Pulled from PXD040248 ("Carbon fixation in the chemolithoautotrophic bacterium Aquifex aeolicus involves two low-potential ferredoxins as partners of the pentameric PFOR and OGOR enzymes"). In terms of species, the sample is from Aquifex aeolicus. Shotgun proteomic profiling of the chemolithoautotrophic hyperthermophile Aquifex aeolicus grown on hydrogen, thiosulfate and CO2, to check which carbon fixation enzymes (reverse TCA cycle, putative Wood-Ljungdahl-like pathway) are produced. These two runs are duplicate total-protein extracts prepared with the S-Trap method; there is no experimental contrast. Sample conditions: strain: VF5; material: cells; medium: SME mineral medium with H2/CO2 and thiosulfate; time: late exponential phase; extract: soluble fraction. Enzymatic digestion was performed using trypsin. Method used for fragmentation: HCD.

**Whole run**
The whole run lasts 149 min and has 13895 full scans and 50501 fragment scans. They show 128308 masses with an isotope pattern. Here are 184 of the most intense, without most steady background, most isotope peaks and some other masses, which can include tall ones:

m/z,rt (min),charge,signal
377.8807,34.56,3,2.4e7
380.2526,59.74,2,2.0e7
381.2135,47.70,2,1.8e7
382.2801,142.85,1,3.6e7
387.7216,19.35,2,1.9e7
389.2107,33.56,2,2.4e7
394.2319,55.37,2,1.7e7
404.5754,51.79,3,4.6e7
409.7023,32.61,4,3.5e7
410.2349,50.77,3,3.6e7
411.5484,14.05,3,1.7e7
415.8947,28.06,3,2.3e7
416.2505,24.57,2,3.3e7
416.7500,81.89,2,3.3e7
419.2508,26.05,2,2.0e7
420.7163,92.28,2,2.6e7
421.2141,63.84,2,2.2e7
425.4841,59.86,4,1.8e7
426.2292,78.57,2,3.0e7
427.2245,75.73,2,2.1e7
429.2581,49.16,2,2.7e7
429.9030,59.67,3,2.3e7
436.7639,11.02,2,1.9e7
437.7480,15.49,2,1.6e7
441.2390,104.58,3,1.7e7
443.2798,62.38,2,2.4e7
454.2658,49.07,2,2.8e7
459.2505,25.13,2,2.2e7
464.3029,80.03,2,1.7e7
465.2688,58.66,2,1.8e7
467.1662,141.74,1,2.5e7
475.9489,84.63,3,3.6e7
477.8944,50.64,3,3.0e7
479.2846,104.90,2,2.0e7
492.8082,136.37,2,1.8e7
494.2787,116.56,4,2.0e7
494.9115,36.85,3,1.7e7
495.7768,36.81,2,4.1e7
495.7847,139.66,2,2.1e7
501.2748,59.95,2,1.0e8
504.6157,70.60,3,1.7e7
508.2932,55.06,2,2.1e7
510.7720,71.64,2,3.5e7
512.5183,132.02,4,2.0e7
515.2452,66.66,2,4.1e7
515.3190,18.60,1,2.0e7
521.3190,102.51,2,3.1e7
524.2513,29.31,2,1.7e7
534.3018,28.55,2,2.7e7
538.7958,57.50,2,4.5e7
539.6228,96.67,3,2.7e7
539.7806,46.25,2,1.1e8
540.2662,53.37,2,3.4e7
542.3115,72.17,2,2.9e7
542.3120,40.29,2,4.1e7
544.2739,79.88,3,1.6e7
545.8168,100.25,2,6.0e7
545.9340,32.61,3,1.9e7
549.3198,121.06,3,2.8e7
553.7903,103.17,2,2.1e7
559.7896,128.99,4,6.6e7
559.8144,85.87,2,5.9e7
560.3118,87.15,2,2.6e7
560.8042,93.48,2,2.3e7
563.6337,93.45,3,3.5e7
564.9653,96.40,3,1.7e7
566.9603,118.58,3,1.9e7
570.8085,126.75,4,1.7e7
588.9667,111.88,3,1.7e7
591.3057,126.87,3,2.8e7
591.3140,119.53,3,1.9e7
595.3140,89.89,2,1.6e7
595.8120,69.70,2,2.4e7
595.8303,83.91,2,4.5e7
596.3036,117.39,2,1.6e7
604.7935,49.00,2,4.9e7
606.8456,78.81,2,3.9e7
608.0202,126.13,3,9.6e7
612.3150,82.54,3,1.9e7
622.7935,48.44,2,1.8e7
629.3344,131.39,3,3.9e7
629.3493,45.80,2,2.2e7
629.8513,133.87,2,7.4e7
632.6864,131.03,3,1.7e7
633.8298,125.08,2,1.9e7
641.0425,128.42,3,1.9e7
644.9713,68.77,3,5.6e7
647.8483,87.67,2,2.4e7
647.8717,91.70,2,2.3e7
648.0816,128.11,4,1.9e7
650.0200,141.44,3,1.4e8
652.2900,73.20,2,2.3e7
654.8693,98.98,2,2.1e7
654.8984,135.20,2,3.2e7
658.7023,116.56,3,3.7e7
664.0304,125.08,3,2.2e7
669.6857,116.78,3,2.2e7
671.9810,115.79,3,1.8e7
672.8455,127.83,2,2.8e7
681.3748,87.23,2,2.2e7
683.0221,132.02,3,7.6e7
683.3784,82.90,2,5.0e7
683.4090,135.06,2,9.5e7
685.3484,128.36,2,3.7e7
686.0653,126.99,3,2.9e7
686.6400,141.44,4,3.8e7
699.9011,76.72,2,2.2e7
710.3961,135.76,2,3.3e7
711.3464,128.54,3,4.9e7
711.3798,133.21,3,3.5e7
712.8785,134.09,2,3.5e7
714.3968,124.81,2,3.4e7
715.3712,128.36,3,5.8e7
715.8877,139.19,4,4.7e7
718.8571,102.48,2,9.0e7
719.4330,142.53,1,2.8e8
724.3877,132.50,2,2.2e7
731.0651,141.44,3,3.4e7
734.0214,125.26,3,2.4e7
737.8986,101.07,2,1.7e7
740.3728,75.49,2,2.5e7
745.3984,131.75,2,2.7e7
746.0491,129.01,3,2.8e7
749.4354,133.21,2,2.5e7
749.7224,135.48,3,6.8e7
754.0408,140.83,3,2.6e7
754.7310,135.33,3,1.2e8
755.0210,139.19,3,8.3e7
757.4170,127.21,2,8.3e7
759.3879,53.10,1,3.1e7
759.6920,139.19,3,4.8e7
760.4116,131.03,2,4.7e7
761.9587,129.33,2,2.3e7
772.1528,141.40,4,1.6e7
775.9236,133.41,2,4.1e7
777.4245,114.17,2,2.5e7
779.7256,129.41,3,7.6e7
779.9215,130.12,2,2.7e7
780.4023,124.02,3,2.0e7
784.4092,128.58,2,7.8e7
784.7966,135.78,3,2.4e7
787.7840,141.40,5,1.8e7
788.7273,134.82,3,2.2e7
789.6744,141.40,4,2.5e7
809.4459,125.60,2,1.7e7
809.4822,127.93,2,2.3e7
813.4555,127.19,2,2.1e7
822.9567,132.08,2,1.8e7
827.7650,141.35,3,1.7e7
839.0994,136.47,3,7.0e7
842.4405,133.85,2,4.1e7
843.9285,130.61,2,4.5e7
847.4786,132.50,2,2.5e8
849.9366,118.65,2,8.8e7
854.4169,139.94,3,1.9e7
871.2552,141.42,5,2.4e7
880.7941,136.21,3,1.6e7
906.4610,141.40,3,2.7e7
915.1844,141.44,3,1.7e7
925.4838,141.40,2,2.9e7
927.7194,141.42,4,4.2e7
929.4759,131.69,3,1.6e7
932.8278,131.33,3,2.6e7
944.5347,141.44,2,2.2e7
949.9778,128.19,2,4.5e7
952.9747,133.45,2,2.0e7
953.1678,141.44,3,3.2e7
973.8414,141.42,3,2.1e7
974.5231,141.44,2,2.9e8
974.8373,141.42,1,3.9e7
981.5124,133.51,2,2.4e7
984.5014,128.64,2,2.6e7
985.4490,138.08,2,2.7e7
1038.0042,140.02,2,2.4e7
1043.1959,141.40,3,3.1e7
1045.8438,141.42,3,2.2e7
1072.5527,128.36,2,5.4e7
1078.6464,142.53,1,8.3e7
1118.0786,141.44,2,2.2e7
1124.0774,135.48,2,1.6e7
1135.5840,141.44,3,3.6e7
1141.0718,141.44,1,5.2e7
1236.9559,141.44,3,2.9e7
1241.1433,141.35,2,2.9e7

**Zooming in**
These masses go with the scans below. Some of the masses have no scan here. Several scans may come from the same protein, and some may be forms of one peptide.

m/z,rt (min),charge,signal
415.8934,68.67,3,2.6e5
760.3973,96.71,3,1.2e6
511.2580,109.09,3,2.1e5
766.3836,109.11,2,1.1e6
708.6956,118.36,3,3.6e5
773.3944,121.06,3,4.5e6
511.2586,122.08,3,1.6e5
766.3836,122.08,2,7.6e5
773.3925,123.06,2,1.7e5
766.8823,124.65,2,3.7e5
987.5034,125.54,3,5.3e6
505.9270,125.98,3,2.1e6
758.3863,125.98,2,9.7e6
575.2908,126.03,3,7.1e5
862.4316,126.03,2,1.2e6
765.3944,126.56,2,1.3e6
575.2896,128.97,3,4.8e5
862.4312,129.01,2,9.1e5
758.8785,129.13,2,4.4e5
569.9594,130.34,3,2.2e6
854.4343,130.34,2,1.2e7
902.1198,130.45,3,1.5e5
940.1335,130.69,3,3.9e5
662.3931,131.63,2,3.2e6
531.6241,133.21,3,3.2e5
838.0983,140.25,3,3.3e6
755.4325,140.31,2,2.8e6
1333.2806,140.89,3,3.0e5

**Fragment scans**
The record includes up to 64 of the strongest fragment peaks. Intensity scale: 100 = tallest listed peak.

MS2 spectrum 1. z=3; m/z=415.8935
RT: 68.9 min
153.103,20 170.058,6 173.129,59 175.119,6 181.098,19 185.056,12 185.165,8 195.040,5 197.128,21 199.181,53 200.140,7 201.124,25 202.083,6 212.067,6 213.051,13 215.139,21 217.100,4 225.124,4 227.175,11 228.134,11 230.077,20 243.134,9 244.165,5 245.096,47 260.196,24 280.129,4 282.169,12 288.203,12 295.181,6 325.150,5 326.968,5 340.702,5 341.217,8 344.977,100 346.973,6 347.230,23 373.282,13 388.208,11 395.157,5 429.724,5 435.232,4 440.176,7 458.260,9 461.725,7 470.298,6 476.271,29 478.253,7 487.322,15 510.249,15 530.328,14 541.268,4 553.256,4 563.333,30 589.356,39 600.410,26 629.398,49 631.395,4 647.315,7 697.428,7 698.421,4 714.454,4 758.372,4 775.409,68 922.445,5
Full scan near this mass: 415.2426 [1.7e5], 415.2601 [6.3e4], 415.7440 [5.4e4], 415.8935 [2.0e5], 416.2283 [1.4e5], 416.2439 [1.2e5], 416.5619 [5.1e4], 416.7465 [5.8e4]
Putative IDs:
1) IIPM[+15.9949]PDYRPK: confident, 99%
Peak identities:
* 244.165 = y2 +PK
* 563.333 = y4 +YR
* 282.169 = y4^2+
* 775.409 = y6 +PD
* 388.208 = y6^2+
* 922.445 = y7 +M[+15.9949]
* 461.725 = y7^2+
* 510.249 = y8^2+ +P
* 227.175 = b2 +II
* 429.724 = y7-CH4SO^2+
* 478.253 = y8-CH4SO^2+
* 199.181 = a2

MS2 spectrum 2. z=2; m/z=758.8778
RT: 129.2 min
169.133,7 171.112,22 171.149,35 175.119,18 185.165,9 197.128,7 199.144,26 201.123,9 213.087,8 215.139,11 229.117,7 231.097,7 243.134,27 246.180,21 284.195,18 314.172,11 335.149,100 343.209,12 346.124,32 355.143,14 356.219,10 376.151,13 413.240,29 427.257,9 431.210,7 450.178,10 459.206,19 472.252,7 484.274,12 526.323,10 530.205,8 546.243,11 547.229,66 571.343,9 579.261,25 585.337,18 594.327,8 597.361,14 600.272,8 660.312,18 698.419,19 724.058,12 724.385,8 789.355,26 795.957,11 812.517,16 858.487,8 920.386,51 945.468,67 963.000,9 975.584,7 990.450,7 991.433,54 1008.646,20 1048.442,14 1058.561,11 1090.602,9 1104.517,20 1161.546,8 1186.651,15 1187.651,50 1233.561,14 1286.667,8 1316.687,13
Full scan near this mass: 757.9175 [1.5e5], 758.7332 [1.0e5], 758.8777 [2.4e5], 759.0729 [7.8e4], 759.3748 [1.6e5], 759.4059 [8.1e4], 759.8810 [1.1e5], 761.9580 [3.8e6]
Putative IDs:
1) AVLELAMEIPN[+0.9840]C[+57.0215]R: confident, 99%
Peak identities:
* 175.119 = y1 +R
* 335.149 = y2 +C[+57.0215]
* 450.178 = y3 +N[+0.9840]
* 547.229 = y4 +P
* 660.312 = y5 +I
* 789.355 = y6 +E
* 991.433 = y8 +AM
* 1104.517 = y9 +L
* 1233.561 = y10 +E
* 171.112 = b2 +AV
* 284.195 = b3 +L
* 413.240 = b4 +E
* 526.323 = b5 +L
* 597.361 = b6 +A
* 530.205 = y4-NH3
* 213.087 = int. PN[+0.9840]
* 215.139 = int. LE-CO
* 243.134 = int. LE
* 314.172 = int. ELA
* 356.219 = int. LEL
* 427.257 = int. LELA

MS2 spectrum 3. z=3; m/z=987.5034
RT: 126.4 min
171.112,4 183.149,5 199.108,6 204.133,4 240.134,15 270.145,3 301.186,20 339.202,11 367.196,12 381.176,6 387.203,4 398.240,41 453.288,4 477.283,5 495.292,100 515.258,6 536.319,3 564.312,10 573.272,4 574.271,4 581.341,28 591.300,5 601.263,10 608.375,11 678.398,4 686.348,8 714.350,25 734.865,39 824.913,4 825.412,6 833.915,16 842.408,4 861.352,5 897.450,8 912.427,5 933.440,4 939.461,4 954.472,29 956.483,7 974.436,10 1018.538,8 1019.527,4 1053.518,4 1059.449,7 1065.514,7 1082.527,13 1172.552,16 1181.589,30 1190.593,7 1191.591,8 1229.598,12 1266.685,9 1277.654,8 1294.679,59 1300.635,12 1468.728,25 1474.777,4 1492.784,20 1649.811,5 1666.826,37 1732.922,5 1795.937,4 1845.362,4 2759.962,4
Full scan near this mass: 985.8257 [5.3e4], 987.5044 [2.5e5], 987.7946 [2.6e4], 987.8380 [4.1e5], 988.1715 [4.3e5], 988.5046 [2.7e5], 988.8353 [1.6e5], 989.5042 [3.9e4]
Putative IDs: unknown

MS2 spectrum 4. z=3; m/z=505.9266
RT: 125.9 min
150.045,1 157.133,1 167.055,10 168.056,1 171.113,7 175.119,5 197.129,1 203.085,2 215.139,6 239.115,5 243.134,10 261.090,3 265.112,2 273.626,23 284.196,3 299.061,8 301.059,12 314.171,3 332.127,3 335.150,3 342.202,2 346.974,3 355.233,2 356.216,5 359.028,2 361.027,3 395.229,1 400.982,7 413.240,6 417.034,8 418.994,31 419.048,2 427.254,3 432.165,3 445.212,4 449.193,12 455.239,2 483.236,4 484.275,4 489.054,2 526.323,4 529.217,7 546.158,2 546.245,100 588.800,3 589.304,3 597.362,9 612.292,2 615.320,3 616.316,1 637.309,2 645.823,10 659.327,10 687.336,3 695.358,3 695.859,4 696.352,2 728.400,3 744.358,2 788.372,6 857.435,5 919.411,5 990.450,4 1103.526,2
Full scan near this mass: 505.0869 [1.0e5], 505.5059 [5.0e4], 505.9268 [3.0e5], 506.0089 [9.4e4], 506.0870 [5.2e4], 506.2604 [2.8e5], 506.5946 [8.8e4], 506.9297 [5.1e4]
Against scan 2, the neutral mass is about 0.98 Da lighter. The peaks in common include scan 2's b2, b3, b4, b5, b6, y1 and y2. Shifted by that mass: scan 2's y3 to 449.193, y4 to 546.245, y5 to 659.327, y6 to 788.372, y8 to 990.450.
Putative IDs:
1) AVLELAMEIPNC[+57.0215]R: confident, 99%
Peak identities:
* 175.119 = y1 +R
* 335.150 = y2 +C[+57.0215]
* 449.193 = y3 +N
* 546.245 = y4 +P
* 273.626 = y4^2+
* 659.327 = y5 +I
* 788.372 = y6 +E
* 919.411 = y7 +M
* 990.450 = y8 +A
* 1103.526 = y9 +L
* 171.113 = b2 +AV
* 284.196 = b3 +L
* 413.240 = b4 +E
* 526.323 = b5 +L
* 597.362 = b6 +A
* 728.400 = b7 +M
* 857.435 = b8 +E
* 432.165 = y3-NH3
* 529.217 = y4-NH3
* 265.112 = y4-NH3^2+
* 395.229 = b4-H2O
* 203.085 = int. AM
* 215.139 = int. LE-CO
* 243.134 = int. LE
* 261.090 = int. ME
* 314.171 = int. ELA
* 332.127 = int. AME
* 342.202 = int. VLE
* 356.216 = int. LEL
* 427.254 = int. LELA
* 445.212 = int. ELAM

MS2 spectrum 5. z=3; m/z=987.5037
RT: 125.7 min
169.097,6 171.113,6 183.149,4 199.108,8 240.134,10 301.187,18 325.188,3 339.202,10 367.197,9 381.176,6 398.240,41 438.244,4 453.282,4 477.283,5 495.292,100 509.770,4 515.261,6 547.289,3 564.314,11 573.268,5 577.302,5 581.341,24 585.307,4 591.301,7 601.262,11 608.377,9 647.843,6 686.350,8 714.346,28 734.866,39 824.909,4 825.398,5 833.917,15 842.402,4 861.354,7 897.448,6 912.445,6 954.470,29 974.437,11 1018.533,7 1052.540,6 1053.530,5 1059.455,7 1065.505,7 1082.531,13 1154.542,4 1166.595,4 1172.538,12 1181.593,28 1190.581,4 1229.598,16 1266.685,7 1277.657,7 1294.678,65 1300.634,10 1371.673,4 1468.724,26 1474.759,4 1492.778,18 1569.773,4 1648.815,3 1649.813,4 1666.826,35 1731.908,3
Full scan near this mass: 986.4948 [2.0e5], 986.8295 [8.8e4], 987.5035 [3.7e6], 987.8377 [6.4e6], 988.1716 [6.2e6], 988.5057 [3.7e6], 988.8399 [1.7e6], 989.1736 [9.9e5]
Putative IDs:
1) KNPIQPGPEGYIPTPAAFQGC[+71.0371]DLPPPGK: likely, 75%
Peak identities:
* 301.187 = y3 +PGK
* 398.240 = y4 +P
* 495.292 = y5 +P
* 608.377 = y6 +L
* 897.448 = y8 +C[+71.0371]D
* 954.470 = y9 +G
* 1082.531 = y10 +Q
* 1229.598 = y11 +F
* 1300.634 = y12 +A
* 1371.673 = y13 +A
* 1468.724 = y14 +P
* 734.866 = y14^2+
* 1569.773 = y15 +T
* 1666.826 = y16 +P
* 833.917 = y16^2+
* 1190.581 = y23^2+
* 453.282 = b4
* 581.341 = b5 +Q
* 1018.533 = b10
* 509.770 = b10^2+
* 1181.593 = b11 +Y
* 591.301 = b11^2+
* 1294.678 = b12 +I
* 647.843 = b12^2+
* 1492.778 = b14 +PT
* 1731.908 = b17 +PAA
* 1065.505 = y10-NH3
* 1648.815 = y16-H2O
* 1649.813 = y16-NH3
* 824.909 = y16-H2O^2+
* 825.398 = y16-NH3^2+
* 564.314 = b5-NH3
* 1277.657 = b12-NH3
* 1474.759 = b14-H2O
* 1266.685 = a12
* 169.097 = int. PA
* 171.113 = int. PT-CO
* 199.108 = int. PT
* 240.134 = int. PAA
* 325.188 = int. NPI
* 339.202 = int. PIQ
* 367.197 = int. PTPA
* 381.176 = int. PGPE
* 515.261 = int. PAAFQ
* 585.307 = int. PTPAAF
* 601.262 = int. PGPEGY

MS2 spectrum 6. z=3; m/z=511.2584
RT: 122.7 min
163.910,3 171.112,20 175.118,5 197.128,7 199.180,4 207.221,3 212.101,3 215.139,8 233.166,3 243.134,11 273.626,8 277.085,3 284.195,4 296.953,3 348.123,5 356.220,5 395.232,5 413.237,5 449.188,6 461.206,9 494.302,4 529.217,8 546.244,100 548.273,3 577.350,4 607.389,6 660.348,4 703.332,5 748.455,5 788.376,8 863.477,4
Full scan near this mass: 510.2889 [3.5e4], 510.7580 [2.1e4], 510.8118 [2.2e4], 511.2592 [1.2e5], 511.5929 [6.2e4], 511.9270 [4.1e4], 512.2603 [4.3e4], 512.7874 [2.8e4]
Relative to scan 4, this peptide measures about 16.00 Da heavier. The peaks in common include that scan's b2, b3, b4, y1, y3, y4, y4^2+ and y6.
Putative IDs:
1) AVLELAM[+15.9949]EIPNC[+57.0215]R: confident, 99%
Peak identities:
* 175.118 = y1 +R
* 449.188 = y3 +NC[+57.0215]
* 546.244 = y4 +P
* 273.626 = y4^2+
* 788.376 = y6 +EI
* 171.112 = b2 +AV
* 284.195 = b3 +L
* 413.237 = b4 +E
* 529.217 = y4-NH3
* 395.232 = b4-H2O
* 212.101 = int. PN
* 215.139 = int. LE-CO
* 243.134 = int. LE
* 277.085 = int. M[+15.9949]E
* 348.123 = int. AM[+15.9949]E
* 356.220 = int. LEL
* 461.206 = int. ELAM[+15.9949]

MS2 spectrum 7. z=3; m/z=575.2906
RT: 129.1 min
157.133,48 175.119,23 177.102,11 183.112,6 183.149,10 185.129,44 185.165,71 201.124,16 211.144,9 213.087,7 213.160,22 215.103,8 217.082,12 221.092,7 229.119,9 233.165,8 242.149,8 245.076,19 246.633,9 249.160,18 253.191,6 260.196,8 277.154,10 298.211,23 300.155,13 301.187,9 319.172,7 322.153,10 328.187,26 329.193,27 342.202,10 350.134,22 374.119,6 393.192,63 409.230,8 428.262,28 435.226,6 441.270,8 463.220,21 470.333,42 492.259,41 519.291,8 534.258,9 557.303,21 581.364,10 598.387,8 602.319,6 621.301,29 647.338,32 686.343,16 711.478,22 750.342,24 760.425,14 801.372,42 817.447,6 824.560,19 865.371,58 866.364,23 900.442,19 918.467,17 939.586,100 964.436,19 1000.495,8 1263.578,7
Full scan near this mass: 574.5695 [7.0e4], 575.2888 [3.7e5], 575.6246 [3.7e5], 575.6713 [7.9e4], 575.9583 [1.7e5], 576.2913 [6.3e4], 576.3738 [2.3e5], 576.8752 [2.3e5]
Putative IDs:
1) ALLYGEIVDEEVAM[+15.9949]R: confident, 99%
Peak identities:
* 175.119 = y1 +R
* 322.153 = y2 +M[+15.9949]
* 393.192 = y3 +A
* 492.259 = y4 +V
* 246.633 = y4^2+
* 621.301 = y5 +E
* 750.342 = y6 +E
* 865.371 = y7 +D
* 964.436 = y8 +V
* 1263.578 = y11 +GEI
* 185.129 = b2 +AL
* 298.211 = b3 +L
* 647.338 = b6 +YGE
* 760.425 = b7 +I
* 329.193 = y3-CH4SO
* 428.262 = y4-CH4SO
* 557.303 = y5-CH4SO
* 686.343 = y6-CH4SO
* 801.372 = y7-CH4SO
* 900.442 = y8-CH4SO
* 157.133 = a2
* 300.155 = int. GEI
* 328.187 = int. IVD
* 342.202 = int. EIV
* 350.134 = int. YGE
* 374.119 = int. DEE
* 463.220 = int. LYGE

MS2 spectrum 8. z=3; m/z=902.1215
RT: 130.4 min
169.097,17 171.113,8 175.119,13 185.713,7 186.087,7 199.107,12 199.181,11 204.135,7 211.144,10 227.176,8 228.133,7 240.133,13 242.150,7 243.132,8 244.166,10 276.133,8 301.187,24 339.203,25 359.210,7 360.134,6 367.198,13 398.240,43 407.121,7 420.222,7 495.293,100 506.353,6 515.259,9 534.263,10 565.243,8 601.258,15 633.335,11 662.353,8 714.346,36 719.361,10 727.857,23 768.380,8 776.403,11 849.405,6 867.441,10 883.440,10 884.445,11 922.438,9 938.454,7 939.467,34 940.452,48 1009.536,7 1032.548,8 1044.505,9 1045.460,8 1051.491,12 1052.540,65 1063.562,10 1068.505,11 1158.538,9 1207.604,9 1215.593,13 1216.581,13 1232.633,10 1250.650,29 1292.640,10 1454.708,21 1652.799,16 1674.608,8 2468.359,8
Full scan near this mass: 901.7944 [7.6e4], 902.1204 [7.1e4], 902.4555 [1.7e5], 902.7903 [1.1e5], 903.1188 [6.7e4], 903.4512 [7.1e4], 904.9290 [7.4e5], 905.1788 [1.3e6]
Putative IDs:
1) PIQPGPEGYIPTPAAFQGC[+57.0215]DLPPPGK: confident, 99%
Peak identities:
* 204.135 = y2 +GK
* 301.187 = y3 +P
* 398.240 = y4 +P
* 495.293 = y5 +P
* 883.440 = y8 +C[+57.0215]DL
* 940.452 = y9 +G
* 1068.505 = y10 +Q
* 1215.593 = y11 +F
* 1454.708 = y14 +PAA
* 727.857 = y14^2+
* 1652.799 = y16 +PT
* 211.144 = b2 +PI
* 339.203 = b3 +Q
* 719.361 = b7
* 776.403 = b8 +G
* 939.467 = b9 +Y
* 1052.540 = b10 +I
* 1250.650 = b12 +PT
* 1051.491 = y10-NH3
* 922.438 = b9-NH3
* 1232.633 = b12-H2O
* 169.097 = int. PA
* 171.113 = int. PT-CO
* 186.087 = int. QG
* 199.107 = int. PT
* 240.133 = int. PAA
* 242.150 = int. IQ
* 276.133 = int. FQ
* 367.198 = int. PTPA
* 515.259 = int. PAAFQ
* 601.258 = int. PGPEGY
* 884.445 = y8 isotope

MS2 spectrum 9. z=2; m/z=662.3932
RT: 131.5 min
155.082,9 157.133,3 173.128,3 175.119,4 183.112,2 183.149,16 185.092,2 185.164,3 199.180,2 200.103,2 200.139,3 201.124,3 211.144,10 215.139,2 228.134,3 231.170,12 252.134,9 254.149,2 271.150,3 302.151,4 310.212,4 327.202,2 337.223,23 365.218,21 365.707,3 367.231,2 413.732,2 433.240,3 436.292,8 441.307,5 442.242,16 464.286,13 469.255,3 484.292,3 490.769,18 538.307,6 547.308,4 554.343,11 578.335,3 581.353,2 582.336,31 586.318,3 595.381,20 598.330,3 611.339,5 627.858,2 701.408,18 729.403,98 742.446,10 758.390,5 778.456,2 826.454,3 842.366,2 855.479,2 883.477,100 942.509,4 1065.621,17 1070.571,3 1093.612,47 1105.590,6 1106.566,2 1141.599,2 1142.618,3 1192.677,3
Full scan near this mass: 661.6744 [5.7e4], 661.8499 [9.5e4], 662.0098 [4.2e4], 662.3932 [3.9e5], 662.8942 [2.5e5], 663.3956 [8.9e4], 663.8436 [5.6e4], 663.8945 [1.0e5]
Putative IDs:
1) RNPTIFPGPLVL: confident, 99%
Peak identities:
* 231.170 = y2 +VL
* 441.307 = y4 +PL
* 595.381 = y6 +PG
* 742.446 = y7 +F
* 271.150 = b2 +RN
* 469.255 = b4 +PT
* 582.336 = b5 +I
* 729.403 = b6 +F
* 826.454 = b7 +P
* 413.732 = b7^2+
* 883.477 = b8 +G
* 442.242 = b8^2+
* 490.769 = b9^2+ +P
* 1093.612 = b10 +L
* 547.308 = b10^2+
* 1192.677 = b11 +V
* 433.240 = b8-H2O^2+
* 538.307 = b10-H2O^2+
* 554.343 = a5
* 701.408 = a6
* 855.479 = a8
* 1065.621 = a10
* 155.082 = int. PG
* 183.149 = int. PL-CO
* 211.144 = int. PL
* 215.139 = int. TI
* 252.134 = int. PGP
* 302.151 = int. FPG
* 310.212 = int. PLV
* 365.218 = int. PGPL
* 367.231 = int. GPLV
* 464.286 = int. PGPLV

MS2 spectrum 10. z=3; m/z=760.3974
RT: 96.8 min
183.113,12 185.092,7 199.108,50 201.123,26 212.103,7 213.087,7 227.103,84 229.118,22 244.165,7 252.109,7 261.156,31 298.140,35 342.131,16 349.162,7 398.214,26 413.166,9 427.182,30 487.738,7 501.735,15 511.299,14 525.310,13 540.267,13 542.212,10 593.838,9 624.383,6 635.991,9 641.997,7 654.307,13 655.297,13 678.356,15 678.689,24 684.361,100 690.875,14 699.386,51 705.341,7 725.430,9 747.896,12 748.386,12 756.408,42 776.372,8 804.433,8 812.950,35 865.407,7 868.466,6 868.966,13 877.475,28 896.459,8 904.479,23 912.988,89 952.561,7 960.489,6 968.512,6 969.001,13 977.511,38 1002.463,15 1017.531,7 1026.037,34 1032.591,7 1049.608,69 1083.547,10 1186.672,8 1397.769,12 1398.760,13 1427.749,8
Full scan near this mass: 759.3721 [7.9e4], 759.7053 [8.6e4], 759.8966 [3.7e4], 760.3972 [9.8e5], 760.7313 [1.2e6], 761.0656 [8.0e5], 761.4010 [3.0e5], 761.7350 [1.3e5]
Putative IDs:
1) IDPEAEINPNHPNLTILHNK: confident, 99%
Peak identities:
* 261.156 = y2 +NK
* 398.214 = y3 +H
* 511.299 = y4 +L
* 624.383 = y5 +I
* 725.430 = y6 +T
* 952.561 = y8 +NL
* 1049.608 = y9 +P
* 525.310 = y9^2+
* 1186.672 = y10 +H
* 593.838 = y10^2+
* 1397.769 = y12 +PN
* 699.386 = y12^2+
* 756.408 = y13^2+ +N
* 812.950 = y14^2+ +I
* 877.475 = y15^2+ +E
* 912.988 = y16^2+ +A
* 977.511 = y17^2+ +E
* 1026.037 = y18^2+ +P
* 684.361 = y18^3+
* 1083.547 = y19^2+ +D
* 229.118 = b2 +ID
* 655.297 = b6
* 1032.591 = y9-NH3
* 690.875 = y12-NH3^2+
* 747.896 = y13-NH3^2+
* 804.433 = y14-NH3^2+
* 868.466 = y15-H2O^2+
* 868.966 = y15-NH3^2+
* 904.479 = y16-NH3^2+
* 968.512 = y17-H2O^2+
* 969.001 = y17-NH3^2+
* 1017.531 = y18-NH3^2+
* 201.123 = a2
* 185.092 = int. DP-CO
* 199.108 = int. PE-CO
* 212.103 = int. NP
* 213.087 = int. DP
* 227.103 = int. PE
* 252.109 = int. NH
* 298.140 = int. PEA
* 342.131 = int. DPE
* 349.162 = int. PNH
* 413.166 = int. DPEA
* 427.182 = int. PEAE
* 540.267 = int. PEAEI
* 654.307 = int. PEAEIN

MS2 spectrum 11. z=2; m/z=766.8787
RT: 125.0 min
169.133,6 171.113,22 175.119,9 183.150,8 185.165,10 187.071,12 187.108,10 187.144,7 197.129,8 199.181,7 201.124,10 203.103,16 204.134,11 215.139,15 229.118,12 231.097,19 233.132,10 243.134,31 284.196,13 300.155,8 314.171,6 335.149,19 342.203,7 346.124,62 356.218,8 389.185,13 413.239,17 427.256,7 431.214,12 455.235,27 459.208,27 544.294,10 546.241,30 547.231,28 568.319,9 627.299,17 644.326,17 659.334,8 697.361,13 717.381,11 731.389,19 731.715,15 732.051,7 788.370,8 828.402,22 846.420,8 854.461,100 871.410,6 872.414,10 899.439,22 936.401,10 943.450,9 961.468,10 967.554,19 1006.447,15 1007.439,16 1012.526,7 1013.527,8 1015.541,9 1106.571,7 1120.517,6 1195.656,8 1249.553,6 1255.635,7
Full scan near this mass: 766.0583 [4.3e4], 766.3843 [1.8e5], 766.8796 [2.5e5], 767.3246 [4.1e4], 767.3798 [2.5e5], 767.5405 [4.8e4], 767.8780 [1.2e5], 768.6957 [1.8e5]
Against scan 6, the neutral mass is about 0.99 Da heavier. Recurring here: scan 6's b2, b3, b4 and y1. Shifted by that mass: that scan's y4 to 547.231.
Putative IDs:
1) AVLELAM[+15.9949]EIPN[+0.9840]C[+57.0215]R: likely, 65%
Peak identities:
* 175.119 = y1 +R
* 335.149 = y2 +C[+57.0215]
* 547.231 = y4 +PN[+0.9840]
* 936.401 = y7 +M[+15.9949]EI
* 1007.439 = y8 +A
* 1120.517 = y9 +L
* 1249.553 = y10 +E
* 171.113 = b2 +AV
* 284.196 = b3 +L
* 413.239 = b4 +E

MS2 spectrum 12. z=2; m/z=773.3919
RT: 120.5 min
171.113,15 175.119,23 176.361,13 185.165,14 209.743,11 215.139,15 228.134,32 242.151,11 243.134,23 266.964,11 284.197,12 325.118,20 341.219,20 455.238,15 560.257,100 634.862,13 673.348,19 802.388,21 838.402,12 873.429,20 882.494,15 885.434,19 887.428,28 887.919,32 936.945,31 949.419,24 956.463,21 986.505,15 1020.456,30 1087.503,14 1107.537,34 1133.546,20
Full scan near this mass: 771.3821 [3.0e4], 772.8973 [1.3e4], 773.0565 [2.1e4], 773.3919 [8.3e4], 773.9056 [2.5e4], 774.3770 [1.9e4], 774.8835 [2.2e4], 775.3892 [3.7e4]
Against scan 6, this peptide measures about 14.02 Da heavier. Recurring here: that scan's b2, b3 and y1. Shifted by that mass: scan 6's y4 to 560.257, y6 to 802.388.
Putative IDs:
1) AVLELAM[+15.9949]EIPNC[+71.0371]R: likely, 70%
Peak identities:
* 175.119 = y1 +R
* 560.257 = y4 +PNC[+71.0371]
* 673.348 = y5 +I
* 802.388 = y6 +E
* 949.419 = y7 +M[+15.9949]
* 1020.456 = y8 +A
* 1133.546 = y9 +L
* 171.113 = b2 +AV
* 284.197 = b3 +L
* 873.429 = b8
* 986.505 = b9 +I
* 956.463 = y8-CH4SO
* 215.139 = int. LE-CO
* 243.134 = int. LE

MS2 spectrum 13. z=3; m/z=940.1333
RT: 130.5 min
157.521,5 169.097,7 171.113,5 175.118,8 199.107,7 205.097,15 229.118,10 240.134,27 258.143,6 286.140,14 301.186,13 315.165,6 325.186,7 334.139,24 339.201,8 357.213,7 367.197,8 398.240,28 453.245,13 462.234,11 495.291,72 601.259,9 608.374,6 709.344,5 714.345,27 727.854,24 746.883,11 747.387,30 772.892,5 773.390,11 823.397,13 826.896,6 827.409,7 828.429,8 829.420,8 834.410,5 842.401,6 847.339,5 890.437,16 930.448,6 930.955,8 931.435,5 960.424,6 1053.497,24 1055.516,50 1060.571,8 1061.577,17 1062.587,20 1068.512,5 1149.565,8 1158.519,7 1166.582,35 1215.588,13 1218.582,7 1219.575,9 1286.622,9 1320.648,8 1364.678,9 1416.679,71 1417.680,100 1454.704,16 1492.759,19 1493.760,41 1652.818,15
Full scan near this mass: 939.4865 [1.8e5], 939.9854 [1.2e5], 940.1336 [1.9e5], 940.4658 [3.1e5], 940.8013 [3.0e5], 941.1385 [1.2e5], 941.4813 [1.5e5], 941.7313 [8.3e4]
Relative to scan 8, this peptide measures about 114.04 Da heavier. Recurring here: that scan's y3, y4, y5, y10, y11, y14, y14^2+ and y16. Moved by the same mass: scan 8's b2 to 325.186 (b3 here), b3 to 453.245 (b4 here), b8 to 890.437 (b9 here), b9 to 1053.497 (b10 here), b10 to 1166.582 (b11 here).
Putative IDs:
1) NPIQPGPEGYIPTPAAFQGC[+57.0215]DLPPPGK: confident, 99%
Peak identities:
* 301.186 = y3 +PGK
* 398.240 = y4 +P
* 495.291 = y5 +P
* 608.374 = y6 +L
* 1068.512 = y10
* 1215.588 = y11 +F
* 1286.622 = y12 +A
* 1454.704 = y14 +PA
* 727.854 = y14^2+
* 1652.818 = y16 +PT
* 325.186 = b3 +NPI
* 453.245 = b4 +Q
* 890.437 = b9
* 1053.497 = b10 +Y
* 1166.582 = b11 +I
* 1364.678 = b13 +PT
* 1149.565 = b11-NH3
* 240.134 = int. PAA
* 339.201 = int. PIQ
* 367.197 = int. PTPA
* 601.259 = int. PGPEGY

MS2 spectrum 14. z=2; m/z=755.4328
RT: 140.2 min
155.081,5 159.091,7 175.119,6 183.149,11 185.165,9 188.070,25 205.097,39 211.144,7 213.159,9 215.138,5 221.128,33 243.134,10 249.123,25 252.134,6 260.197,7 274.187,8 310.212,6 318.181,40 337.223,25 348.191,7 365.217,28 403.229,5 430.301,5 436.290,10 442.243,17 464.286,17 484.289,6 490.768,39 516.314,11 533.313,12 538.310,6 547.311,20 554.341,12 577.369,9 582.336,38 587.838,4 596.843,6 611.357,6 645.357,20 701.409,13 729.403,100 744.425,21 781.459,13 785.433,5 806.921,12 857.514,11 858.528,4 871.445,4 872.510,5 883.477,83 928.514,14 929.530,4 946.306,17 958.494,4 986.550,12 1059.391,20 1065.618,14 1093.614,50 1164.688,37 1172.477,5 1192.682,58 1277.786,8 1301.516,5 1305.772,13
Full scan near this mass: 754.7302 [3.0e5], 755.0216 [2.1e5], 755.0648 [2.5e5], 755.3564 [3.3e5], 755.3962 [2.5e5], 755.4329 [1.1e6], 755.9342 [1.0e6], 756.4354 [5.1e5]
Relative to scan 9, the neutral mass is about 186.08 Da heavier. The peaks in common include scan 9's b5, b6, b8, b8^2+, b9^2+, b10, b10^2+ and b11. Shifted by that mass: that scan's y6 to 781.459 (y7 here).
Putative IDs:
1) RNPTIFPGPLVLW: confident, 99%
Peak identities:
* 205.097 = y1 +W
* 318.181 = y2 +L
* 781.459 = y7
* 582.336 = b5
* 729.403 = b6 +F
* 883.477 = b8 +PG
* 442.243 = b8^2+
* 490.768 = b9^2+ +P
* 1093.614 = b10 +L
* 547.311 = b10^2+
* 1192.682 = b11 +V
* 596.843 = b11^2+
* 1305.772 = b12 +L
* 538.310 = b10-H2O^2+
* 587.838 = b11-H2O^2+
* 554.341 = a5
* 701.409 = a6
* 1065.618 = a10
* 1164.688 = a11
* 155.081 = int. PG
* 183.149 = int. PL-CO
* 185.165 = int. LV-CO
* 211.144 = int. PL
* 213.159 = int. LV
* 215.138 = int. TI
* 252.134 = int. PGP
* 310.212 = int. PLV
* 365.217 = int. PGPL
* 464.286 = int. PGPLV
* 577.369 = int. PGPLVL
* 159.091 = W immonium

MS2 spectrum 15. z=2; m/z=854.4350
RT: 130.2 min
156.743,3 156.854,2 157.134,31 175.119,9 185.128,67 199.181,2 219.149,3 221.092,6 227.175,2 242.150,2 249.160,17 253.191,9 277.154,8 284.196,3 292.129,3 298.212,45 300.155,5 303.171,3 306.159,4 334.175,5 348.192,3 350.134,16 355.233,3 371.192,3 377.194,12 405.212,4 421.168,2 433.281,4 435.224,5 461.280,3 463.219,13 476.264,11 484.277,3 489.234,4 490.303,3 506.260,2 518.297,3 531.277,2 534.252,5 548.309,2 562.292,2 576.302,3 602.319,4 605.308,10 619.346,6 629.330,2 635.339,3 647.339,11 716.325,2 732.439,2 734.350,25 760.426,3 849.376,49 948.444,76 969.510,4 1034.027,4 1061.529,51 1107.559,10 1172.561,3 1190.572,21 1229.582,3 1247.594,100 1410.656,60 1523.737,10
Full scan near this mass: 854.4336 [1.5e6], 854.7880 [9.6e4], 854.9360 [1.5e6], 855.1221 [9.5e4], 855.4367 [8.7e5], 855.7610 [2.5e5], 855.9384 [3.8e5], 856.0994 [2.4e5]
Relative to scan 7, the neutral mass is about 15.99 Da lighter. Recurring here: scan 7's b2, b3, b6, b7 and y1. Moved by the same mass: that scan's y2 to 306.159, y3 to 377.194, y4 to 476.264, y5 to 605.308, y6 to 734.350.
Putative IDs:
1) ALLYGEIVDEEVAMR: confident, 99%
Peak identities:
* 175.119 = y1 +R
* 306.159 = y2 +M
* 377.194 = y3 +A
* 476.264 = y4 +V
* 605.308 = y5 +E
* 734.350 = y6 +E
* 849.376 = y7 +D
* 948.444 = y8 +V
* 1061.529 = y9 +I
* 1190.572 = y10 +E
* 1247.594 = y11 +G
* 1410.656 = y12 +Y
* 1523.737 = y13 +L
* 185.128 = b2 +AL
* 298.212 = b3 +L
* 461.280 = b4 +Y
* 518.297 = b5 +G
* 647.339 = b6 +E
* 760.426 = b7 +I
* 1172.561 = y10-H2O
* 1229.582 = y11-H2O
* 629.330 = b6-H2O
* 157.134 = a2
* 433.281 = a4
* 490.303 = a5
* 619.346 = a6
* 199.181 = int. LL-CO
* 221.092 = int. YG
* 227.175 = int. LL
* 249.160 = int. LY-CO
* 277.154 = int. LY
* 300.155 = int. GEI
* 334.175 = int. LYG
* 350.134 = int. YGE
* 463.219 = int. LYGE

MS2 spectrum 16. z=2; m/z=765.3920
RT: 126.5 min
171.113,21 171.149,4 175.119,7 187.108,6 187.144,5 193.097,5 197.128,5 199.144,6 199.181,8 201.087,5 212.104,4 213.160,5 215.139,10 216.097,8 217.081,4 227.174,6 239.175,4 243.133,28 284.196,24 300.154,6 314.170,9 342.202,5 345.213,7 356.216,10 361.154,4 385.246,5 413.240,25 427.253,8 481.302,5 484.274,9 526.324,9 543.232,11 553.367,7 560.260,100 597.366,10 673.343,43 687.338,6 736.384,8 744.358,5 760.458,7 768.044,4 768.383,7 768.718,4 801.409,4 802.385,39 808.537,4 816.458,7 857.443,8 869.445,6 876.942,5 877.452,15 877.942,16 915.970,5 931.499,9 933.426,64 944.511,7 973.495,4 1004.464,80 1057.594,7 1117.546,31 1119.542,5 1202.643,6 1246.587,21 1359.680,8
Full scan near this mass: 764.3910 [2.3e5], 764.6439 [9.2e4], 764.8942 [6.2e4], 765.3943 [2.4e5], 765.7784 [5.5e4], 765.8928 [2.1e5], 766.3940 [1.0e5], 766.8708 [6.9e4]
Compared with scan 4, the neutral mass is about 14.01 Da heavier. Recurring here: that scan's b2, b3, b4, b5, b6, b8 and y1. Moved by the same mass: scan 4's y4 to 560.260, y5 to 673.343, y6 to 802.385, y7 to 933.426, y8 to 1004.464.
Putative IDs:
1) AVLELAMEIPNC[+71.0371]R: likely, 70%
Peak identities:
* 175.119 = y1 +R
* 560.260 = y4 +PNC[+71.0371]
* 673.343 = y5 +I
* 802.385 = y6 +E
* 933.426 = y7 +M
* 1004.464 = y8 +A
* 1117.546 = y9 +L
* 1246.587 = y10 +E
* 1359.680 = y11 +L
* 171.113 = b2 +AV
* 284.196 = b3 +L
* 413.240 = b4 +E
* 526.324 = b5 +L
* 597.366 = b6 +A
* 857.443 = b8 +ME
* 543.232 = y4-NH3
* 385.246 = a4
* 212.104 = int. PN
* 213.160 = int. VL
* 215.139 = int. LE-CO
* 243.133 = int. LE
* 314.170 = int. ELA
* 342.202 = int. VLE
* 356.216 = int. LEL
* 427.253 = int. LELA

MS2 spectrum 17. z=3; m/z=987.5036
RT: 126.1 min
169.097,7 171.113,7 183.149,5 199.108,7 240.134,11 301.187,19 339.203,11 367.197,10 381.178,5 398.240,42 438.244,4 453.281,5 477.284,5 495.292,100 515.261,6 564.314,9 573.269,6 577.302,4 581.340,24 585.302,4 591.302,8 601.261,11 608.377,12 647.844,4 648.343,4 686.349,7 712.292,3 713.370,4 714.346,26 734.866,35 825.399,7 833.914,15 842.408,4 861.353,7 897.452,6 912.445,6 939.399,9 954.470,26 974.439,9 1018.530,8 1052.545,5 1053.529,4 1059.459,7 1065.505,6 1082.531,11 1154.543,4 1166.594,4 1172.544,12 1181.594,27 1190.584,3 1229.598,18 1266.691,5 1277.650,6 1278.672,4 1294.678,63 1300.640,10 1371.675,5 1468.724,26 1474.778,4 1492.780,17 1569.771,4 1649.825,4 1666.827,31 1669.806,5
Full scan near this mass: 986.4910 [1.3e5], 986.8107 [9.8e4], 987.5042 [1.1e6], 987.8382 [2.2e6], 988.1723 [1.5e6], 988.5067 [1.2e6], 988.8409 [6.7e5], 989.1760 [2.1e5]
Compared with scan 13, the neutral mass is about 142.11 Da heavier. Shared peaks include scan 13's y3, y4, y5 and y6.
Putative IDs:
1) KNPIQPGPEGYIPTPAAFQGC[+71.0371]DLPPPGK: likely, 75%
Peak identities:
* 301.187 = y3 +PGK
* 398.240 = y4 +P
* 495.292 = y5 +P
* 608.377 = y6 +L
* 897.452 = y8 +C[+71.0371]D
* 954.470 = y9 +G
* 1082.531 = y10 +Q
* 1229.598 = y11 +F
* 1300.640 = y12 +A
* 1371.675 = y13 +A
* 1468.724 = y14 +P
* 734.866 = y14^2+
* 1569.771 = y15 +T
* 1666.827 = y16 +P
* 833.914 = y16^2+
* 1190.584 = y23^2+
* 453.281 = b4
* 581.340 = b5 +Q
* 1018.530 = b10
* 1181.594 = b11 +Y
* 591.302 = b11^2+
* 1294.678 = b12 +I
* 647.844 = b12^2+
* 1492.780 = b14 +PT
* 1065.505 = y10-NH3
* 825.399 = y16-NH3^2+
* 564.314 = b5-NH3
* 1277.650 = b12-NH3
* 1474.778 = b14-H2O
* 1266.691 = a12
* 169.097 = int. PA
* 171.113 = int. PT-CO
* 199.108 = int. PT
* 240.134 = int. PAA
* 339.203 = int. PIQ
* 367.197 = int. PTPA
* 381.178 = int. PGPE
* 515.261 = int. PAAFQ
* 585.302 = int. PTPAAF
* 601.261 = int. PGPEGY
* 648.343 = b12^2+ isotope

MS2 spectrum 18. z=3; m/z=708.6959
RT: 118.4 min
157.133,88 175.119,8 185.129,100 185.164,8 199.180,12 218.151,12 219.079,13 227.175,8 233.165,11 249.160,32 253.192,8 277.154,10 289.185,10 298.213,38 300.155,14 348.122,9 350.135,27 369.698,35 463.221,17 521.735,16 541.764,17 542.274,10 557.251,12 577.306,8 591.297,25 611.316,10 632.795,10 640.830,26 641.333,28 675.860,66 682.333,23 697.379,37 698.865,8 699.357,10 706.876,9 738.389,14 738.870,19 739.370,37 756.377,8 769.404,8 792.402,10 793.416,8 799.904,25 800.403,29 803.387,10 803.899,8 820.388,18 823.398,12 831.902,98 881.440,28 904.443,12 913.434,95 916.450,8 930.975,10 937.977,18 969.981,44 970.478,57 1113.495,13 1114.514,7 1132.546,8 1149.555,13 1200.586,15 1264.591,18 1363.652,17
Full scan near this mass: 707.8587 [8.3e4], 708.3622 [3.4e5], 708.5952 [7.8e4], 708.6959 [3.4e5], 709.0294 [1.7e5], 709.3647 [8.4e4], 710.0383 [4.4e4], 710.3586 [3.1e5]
Putative IDs:
1) ALLYGEIVDEEVAM[+15.9949]REAAK isolated at M+1: confident, 99%
Peak identities:
* 218.151 = y2 +AK
* 289.185 = y3 +A
* 792.402 = y7
* 1149.555 = y10 +EEV
* 1264.591 = y11 +D
* 632.795 = y11^2+
* 1363.652 = y12 +V
* 682.333 = y12^2+
* 738.870 = y13^2+ +I
* 803.387 = y14^2+ +E
* 831.902 = y15^2+ +G
* 913.434 = y16^2+ +Y
* 969.981 = y17^2+ +L
* 185.129 = b2 +AL
* 298.213 = b3 +L
* 1200.586 = y11-CH4SO
* 706.876 = y13-CH4SO^2+
* 799.904 = y15-CH4SO^2+
* 823.398 = y15-NH3^2+
* 881.440 = y16-CH4SO^2+
* 937.977 = y17-CH4SO^2+
* 157.133 = a2
* 199.180 = int. LL-CO
* 219.079 = int. AM[+15.9949]
* 227.175 = int. LL
* 249.160 = int. LY-CO
* 277.154 = int. LY
* 300.155 = int. GEI
* 350.135 = int. YGE
* 463.221 = int. LYGE
* 739.370 = y13^2+ isotope
* 800.403 = y15-CH4SO^2+ isotope
* 970.478 = y17^2+ isotope

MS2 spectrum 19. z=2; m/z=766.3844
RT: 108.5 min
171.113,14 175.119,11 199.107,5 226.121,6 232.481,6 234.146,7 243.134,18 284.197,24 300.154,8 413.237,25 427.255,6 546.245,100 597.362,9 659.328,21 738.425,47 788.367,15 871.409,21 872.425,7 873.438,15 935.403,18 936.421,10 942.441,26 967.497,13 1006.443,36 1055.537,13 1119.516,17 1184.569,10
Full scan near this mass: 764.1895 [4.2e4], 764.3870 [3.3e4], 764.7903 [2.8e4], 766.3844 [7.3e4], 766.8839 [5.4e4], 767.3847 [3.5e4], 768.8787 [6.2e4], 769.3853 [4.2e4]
The same neutral mass as scan 6, in a different charge state, but 14 min earlier. The peaks in common include that scan's b2, b3, b4, y1, y4 and y6.
Putative IDs:
1) AVLELAM[+15.9949]EIPNC[+57.0215]R: confident, 99%
Peak identities:
* 175.119 = y1 +R
* 546.245 = y4 +PNC[+57.0215]
* 659.328 = y5 +I
* 788.367 = y6 +E
* 935.403 = y7 +M[+15.9949]
* 1006.443 = y8 +A
* 1119.516 = y9 +L
* 171.113 = b2 +AV
* 284.197 = b3 +L
* 413.237 = b4 +E
* 597.362 = b6 +LA
* 873.438 = b8 +M[+15.9949]E
* 871.409 = y7-CH4SO
* 942.441 = y8-CH4SO
* 1184.569 = y10-CH4SO
* 243.134 = int. LE
* 427.255 = int. LELA

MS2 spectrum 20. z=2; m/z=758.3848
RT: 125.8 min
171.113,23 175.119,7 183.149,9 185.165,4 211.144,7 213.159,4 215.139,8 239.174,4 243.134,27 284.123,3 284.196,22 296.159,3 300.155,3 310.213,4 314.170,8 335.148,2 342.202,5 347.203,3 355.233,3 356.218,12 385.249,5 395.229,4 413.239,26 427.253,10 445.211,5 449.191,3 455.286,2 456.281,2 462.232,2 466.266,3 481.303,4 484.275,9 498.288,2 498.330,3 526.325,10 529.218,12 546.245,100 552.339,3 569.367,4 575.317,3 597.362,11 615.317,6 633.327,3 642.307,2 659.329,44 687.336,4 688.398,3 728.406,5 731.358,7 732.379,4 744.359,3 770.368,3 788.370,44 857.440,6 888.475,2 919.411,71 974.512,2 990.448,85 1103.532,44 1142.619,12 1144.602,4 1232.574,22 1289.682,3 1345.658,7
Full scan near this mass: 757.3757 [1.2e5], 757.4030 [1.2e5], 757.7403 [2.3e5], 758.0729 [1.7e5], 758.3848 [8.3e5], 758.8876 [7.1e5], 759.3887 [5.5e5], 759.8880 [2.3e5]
Same neutral mass as scan 4, in a different charge state and at about the same time. Recurring here: that scan's y2, y3, y4, y5, y6, y7, y8 and y9.
Putative IDs:
1) AVLELAMEIPNC[+57.0215]R: confident, 99%
Peak identities:
* 175.119 = y1 +R
* 335.148 = y2 +C[+57.0215]
* 449.191 = y3 +N
* 546.245 = y4 +P
* 659.329 = y5 +I
* 788.370 = y6 +E
* 919.411 = y7 +M
* 990.448 = y8 +A
* 1103.532 = y9 +L
* 1232.574 = y10 +E
* 1345.658 = y11 +L
* 171.113 = b2 +AV
* 284.196 = b3 +L
* 413.239 = b4 +E
* 526.325 = b5 +L
* 597.362 = b6 +A
* 728.406 = b7 +M
* 857.440 = b8 +E
* 529.218 = y4-NH3
* 642.307 = y5-NH3
* 395.229 = b4-H2O
* 498.330 = a5
* 569.367 = a6
* 183.149 = int. IP-CO
* 185.165 = int. VL-CO
* 211.144 = int. IP
* 213.159 = int. VL
* 215.139 = int. LE-CO
* 243.134 = int. LE
* 296.159 = int. ELA-H2O
* 314.170 = int. ELA
* 342.202 = int. VLE
* 356.218 = int. LEL
* 427.253 = int. LELA
* 445.211 = int. ELAM
* 455.286 = int. VLEL

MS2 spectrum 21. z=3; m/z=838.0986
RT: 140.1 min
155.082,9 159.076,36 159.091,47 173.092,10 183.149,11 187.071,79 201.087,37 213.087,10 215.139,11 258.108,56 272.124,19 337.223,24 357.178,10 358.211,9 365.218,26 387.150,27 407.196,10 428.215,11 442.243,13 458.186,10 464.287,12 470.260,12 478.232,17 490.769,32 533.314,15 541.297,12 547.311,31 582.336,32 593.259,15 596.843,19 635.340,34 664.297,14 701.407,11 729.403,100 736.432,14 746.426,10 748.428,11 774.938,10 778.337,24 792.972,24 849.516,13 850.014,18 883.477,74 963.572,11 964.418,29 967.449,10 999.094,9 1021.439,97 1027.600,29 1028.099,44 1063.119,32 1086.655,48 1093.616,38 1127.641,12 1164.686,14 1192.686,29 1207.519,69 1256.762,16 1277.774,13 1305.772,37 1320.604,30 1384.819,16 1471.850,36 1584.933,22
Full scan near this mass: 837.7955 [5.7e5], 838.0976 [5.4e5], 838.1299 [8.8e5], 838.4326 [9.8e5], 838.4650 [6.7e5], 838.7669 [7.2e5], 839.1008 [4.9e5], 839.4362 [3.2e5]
Relative to scan 14, the neutral mass is about 1002.42 Da heavier. Recurring here: scan 14's b8, b8^2+, b9^2+, b10, b10^2+, b11, b11^2+ and b12. Shifted by that mass: scan 14's y1 to 1207.519 (y10 here), y2 to 1320.604 (y11 here).
Putative IDs:
1) RNPTIFPGPLVLWGWNADAMEK: confident, 99%
Peak identities:
* 407.196 = y3 +MEK
* 478.232 = y4 +A
* 593.259 = y5 +D
* 664.297 = y6 +A
* 778.337 = y7 +N
* 964.418 = y8 +W
* 1021.439 = y9 +G
* 1207.519 = y10 +W
* 1320.604 = y11 +L
* 582.336 = b5
* 729.403 = b6 +F
* 883.477 = b8 +PG
* 442.243 = b8^2+
* 490.769 = b9^2+ +P
* 1093.616 = b10 +L
* 547.311 = b10^2+
* 1192.686 = b11 +V
* 596.843 = b11^2+
* 1305.772 = b12 +L
* 746.426 = b13^2+ +W
* 774.938 = b14^2+ +G
* 701.407 = a6
* 1164.686 = a11
* 1277.774 = a12
* 155.082 = int. PG
* 159.076 = int. AD-CO
* 187.071 = int. AD
* 215.139 = int. TI
* 258.108 = int. ADA
* 358.211 = int. IFP
* 365.218 = int. PGPL
* 464.287 = int. PGPLV
* 159.091 = W immonium

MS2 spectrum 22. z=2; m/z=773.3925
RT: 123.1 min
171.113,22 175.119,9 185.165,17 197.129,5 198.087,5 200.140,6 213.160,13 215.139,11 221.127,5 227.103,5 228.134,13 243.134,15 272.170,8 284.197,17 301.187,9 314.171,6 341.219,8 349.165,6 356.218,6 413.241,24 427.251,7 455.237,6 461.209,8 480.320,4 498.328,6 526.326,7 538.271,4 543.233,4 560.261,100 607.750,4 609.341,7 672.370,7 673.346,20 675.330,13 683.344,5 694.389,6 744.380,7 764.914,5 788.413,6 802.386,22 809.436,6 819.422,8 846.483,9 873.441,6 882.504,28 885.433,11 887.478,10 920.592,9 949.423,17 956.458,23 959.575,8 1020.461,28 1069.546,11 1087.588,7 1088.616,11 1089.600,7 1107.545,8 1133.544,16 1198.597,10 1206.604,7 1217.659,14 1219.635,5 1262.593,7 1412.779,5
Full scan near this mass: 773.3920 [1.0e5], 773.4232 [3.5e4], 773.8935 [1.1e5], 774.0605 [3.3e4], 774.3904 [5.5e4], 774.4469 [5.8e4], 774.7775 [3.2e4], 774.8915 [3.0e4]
Against scan 19, this peptide measures about 14.02 Da heavier. The peaks in common include that scan's b2, b3, b4, b8 and y1. Moved by the same mass: scan 19's y4 to 560.261, y5 to 673.346, y6 to 802.386, y7 to 949.423, y8 to 1020.461.
Putative IDs:
1) AVLELAM[+15.9949]EIPNC[+71.0371]R: probable, 90%
Peak identities:
* 175.119 = y1 +R
* 349.165 = y2 +C[+71.0371]
* 560.261 = y4 +PN
* 673.346 = y5 +I
* 802.386 = y6 +E
* 949.423 = y7 +M[+15.9949]
* 1020.461 = y8 +A
* 1133.544 = y9 +L
* 1262.593 = y10 +E
* 171.113 = b2 +AV
* 284.197 = b3 +L
* 413.241 = b4 +E
* 526.326 = b5 +L
* 873.441 = b8 +AM[+15.9949]E
* 543.233 = y4-NH3
* 956.458 = y8-CH4SO
* 1069.546 = y9-CH4SO
* 809.436 = b8-CH4SO
* 498.328 = a5
* 185.165 = int. VL-CO
* 213.160 = int. VL
* 215.139 = int. LE-CO
* 243.134 = int. LE
* 314.171 = int. ELA
* 356.218 = int. LEL
* 461.209 = int. ELAM[+15.9949]

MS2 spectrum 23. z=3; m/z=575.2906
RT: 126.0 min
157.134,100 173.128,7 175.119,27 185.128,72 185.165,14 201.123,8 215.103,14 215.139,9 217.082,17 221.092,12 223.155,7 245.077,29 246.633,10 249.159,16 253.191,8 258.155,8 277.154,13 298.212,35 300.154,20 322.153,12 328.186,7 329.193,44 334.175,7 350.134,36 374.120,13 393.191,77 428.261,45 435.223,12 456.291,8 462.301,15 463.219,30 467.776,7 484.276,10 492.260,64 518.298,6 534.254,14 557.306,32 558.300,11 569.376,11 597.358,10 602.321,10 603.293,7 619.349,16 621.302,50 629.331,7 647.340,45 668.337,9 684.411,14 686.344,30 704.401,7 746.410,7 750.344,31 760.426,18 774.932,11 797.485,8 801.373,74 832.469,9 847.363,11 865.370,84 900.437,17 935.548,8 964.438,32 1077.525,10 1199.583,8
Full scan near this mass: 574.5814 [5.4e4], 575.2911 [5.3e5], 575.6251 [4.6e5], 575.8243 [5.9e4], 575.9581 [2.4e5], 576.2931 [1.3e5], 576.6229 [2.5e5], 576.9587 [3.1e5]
Same precursor as scan 7, but 3 min earlier. Recurring here: scan 7's y2, y3, y4, y4^2+, y5, y6, y7 and y8.
Putative IDs:
1) ALLYGEIVDEEVAM[+15.9949]R: confident, 99%
Peak identities:
* 175.119 = y1 +R
* 322.153 = y2 +M[+15.9949]
* 393.191 = y3 +A
* 492.260 = y4 +V
* 246.633 = y4^2+
* 621.302 = y5 +E
* 750.344 = y6 +E
* 865.370 = y7 +D
* 964.438 = y8 +V
* 1077.525 = y9 +I
* 185.128 = b2 +AL
* 298.212 = b3 +L
* 518.298 = b5 +YG
* 647.340 = b6 +E
* 760.426 = b7 +I
* 258.155 = y2-CH4SO
* 329.193 = y3-CH4SO
* 428.261 = y4-CH4SO
* 557.306 = y5-CH4SO
* 603.293 = y5-H2O
* 686.344 = y6-CH4SO
* 801.373 = y7-CH4SO
* 847.363 = y7-H2O
* 900.437 = y8-CH4SO
* 1199.583 = y11-CH4SO
* 629.331 = b6-H2O
* 157.134 = a2
* 619.349 = a6
* 215.103 = int. VD
* 217.082 = int. DE-CO
* 221.092 = int. YG
* 245.077 = int. DE
* 249.159 = int. LY-CO
* 277.154 = int. LY
* 300.154 = int. GEI
* 328.186 = int. IVD
* 334.175 = int. LYG
* 350.134 = int. YGE
* 374.120 = int. DEE
* 463.219 = int. LYGE

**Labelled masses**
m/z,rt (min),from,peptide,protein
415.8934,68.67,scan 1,IIPM[+15.9949]PDYRPK,2-oxoglutarate:ferredoxin oxidoreductase (O67228)
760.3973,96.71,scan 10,IDPEAEINPNHPNLTILHNK,2-oxoglutarate:ferredoxin oxidoreductase (O67228)
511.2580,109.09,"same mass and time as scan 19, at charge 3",AVLELAM[+15.9949]EIPNC[+57.0215]R,2-oxoglutarate:ferredoxin oxidoreductase (O67228)
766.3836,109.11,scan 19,AVLELAM[+15.9949]EIPNC[+57.0215]R,2-oxoglutarate:ferredoxin oxidoreductase (O67228)
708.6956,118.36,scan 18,ALLYGEIVDEEVAM[+15.9949]REAAK isolated at M+1,2-oxoglutarate:ferredoxin oxidoreductase (O67228)
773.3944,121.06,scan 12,AVLELAM[+15.9949]EIPNC[+71.0371]R (uncertain),"2-oxoglutarate:ferredoxin oxidoreductase (O67228), if the peptide is right"
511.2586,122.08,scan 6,AVLELAM[+15.9949]EIPNC[+57.0215]R,2-oxoglutarate:ferredoxin oxidoreductase (O67228)
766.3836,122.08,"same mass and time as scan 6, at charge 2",AVLELAM[+15.9949]EIPNC[+57.0215]R,2-oxoglutarate:ferredoxin oxidoreductase (O67228)
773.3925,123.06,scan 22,AVLELAM[+15.9949]EIPNC[+71.0371]R,2-oxoglutarate:ferredoxin oxidoreductase (O67228)
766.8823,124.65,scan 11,AVLELAM[+15.9949]EIPN[+0.9840]C[+57.0215]R (uncertain),"2-oxoglutarate:ferredoxin oxidoreductase (O67228), if the peptide is right"
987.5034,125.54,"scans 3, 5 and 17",KNPIQPGPEGYIPTPAAFQGC[+71.0371]DLPPPGK (uncertain),"2-oxoglutarate:ferredoxin oxidoreductase (O67228), if the peptide is right"
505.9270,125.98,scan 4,AVLELAMEIPNC[+57.0215]R,2-oxoglutarate:ferredoxin oxidoreductase (O67228)
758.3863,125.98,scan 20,AVLELAMEIPNC[+57.0215]R,2-oxoglutarate:ferredoxin oxidoreductase (O67228)
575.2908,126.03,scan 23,ALLYGEIVDEEVAM[+15.9949]R,2-oxoglutarate:ferredoxin oxidoreductase (O67228)
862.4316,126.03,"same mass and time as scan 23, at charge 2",ALLYGEIVDEEVAM[+15.9949]R,2-oxoglutarate:ferredoxin oxidoreductase (O67228)
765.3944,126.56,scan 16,AVLELAMEIPNC[+71.0371]R (uncertain),"2-oxoglutarate:ferredoxin oxidoreductase (O67228), if the peptide is right"
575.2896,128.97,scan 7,ALLYGEIVDEEVAM[+15.9949]R,2-oxoglutarate:ferredoxin oxidoreductase (O67228)
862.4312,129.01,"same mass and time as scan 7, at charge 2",ALLYGEIVDEEVAM[+15.9949]R,2-oxoglutarate:ferredoxin oxidoreductase (O67228)
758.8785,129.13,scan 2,AVLELAMEIPN[+0.9840]C[+57.0215]R,2-oxoglutarate:ferredoxin oxidoreductase (O67228)
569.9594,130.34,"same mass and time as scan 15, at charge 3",ALLYGEIVDEEVAMR,2-oxoglutarate:ferredoxin oxidoreductase (O67228)
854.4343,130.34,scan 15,ALLYGEIVDEEVAMR,2-oxoglutarate:ferredoxin oxidoreductase (O67228)
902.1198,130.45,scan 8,PIQPGPEGYIPTPAAFQGC[+57.0215]DLPPPGK,2-oxoglutarate:ferredoxin oxidoreductase (O67228)
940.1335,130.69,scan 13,NPIQPGPEGYIPTPAAFQGC[+57.0215]DLPPPGK,2-oxoglutarate:ferredoxin oxidoreductase (O67228)
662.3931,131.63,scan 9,RNPTIFPGPLVL,2-oxoglutarate:ferredoxin oxidoreductase (O67228)
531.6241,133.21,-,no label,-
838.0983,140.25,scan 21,RNPTIFPGPLVLWGWNADAMEK,2-oxoglutarate:ferredoxin oxidoreductase (O67228)
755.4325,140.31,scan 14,RNPTIFPGPLVLW,2-oxoglutarate:ferredoxin oxidoreductase (O67228)
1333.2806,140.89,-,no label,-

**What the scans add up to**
- Scans 1, 2, 4, 6, 7, 8, 9, 10, 13, 14, 15, 18, 19, 20, 21, 22 and 23: 10 peptides of 2-oxoglutarate:ferredoxin oxidoreductase (aq_1166, O67228). These scans cover residues 10-55, 61-82, 85-107 and 111-130 of its 244 residues. Scans 5, 11, 12, 16 and 17 may belong here too.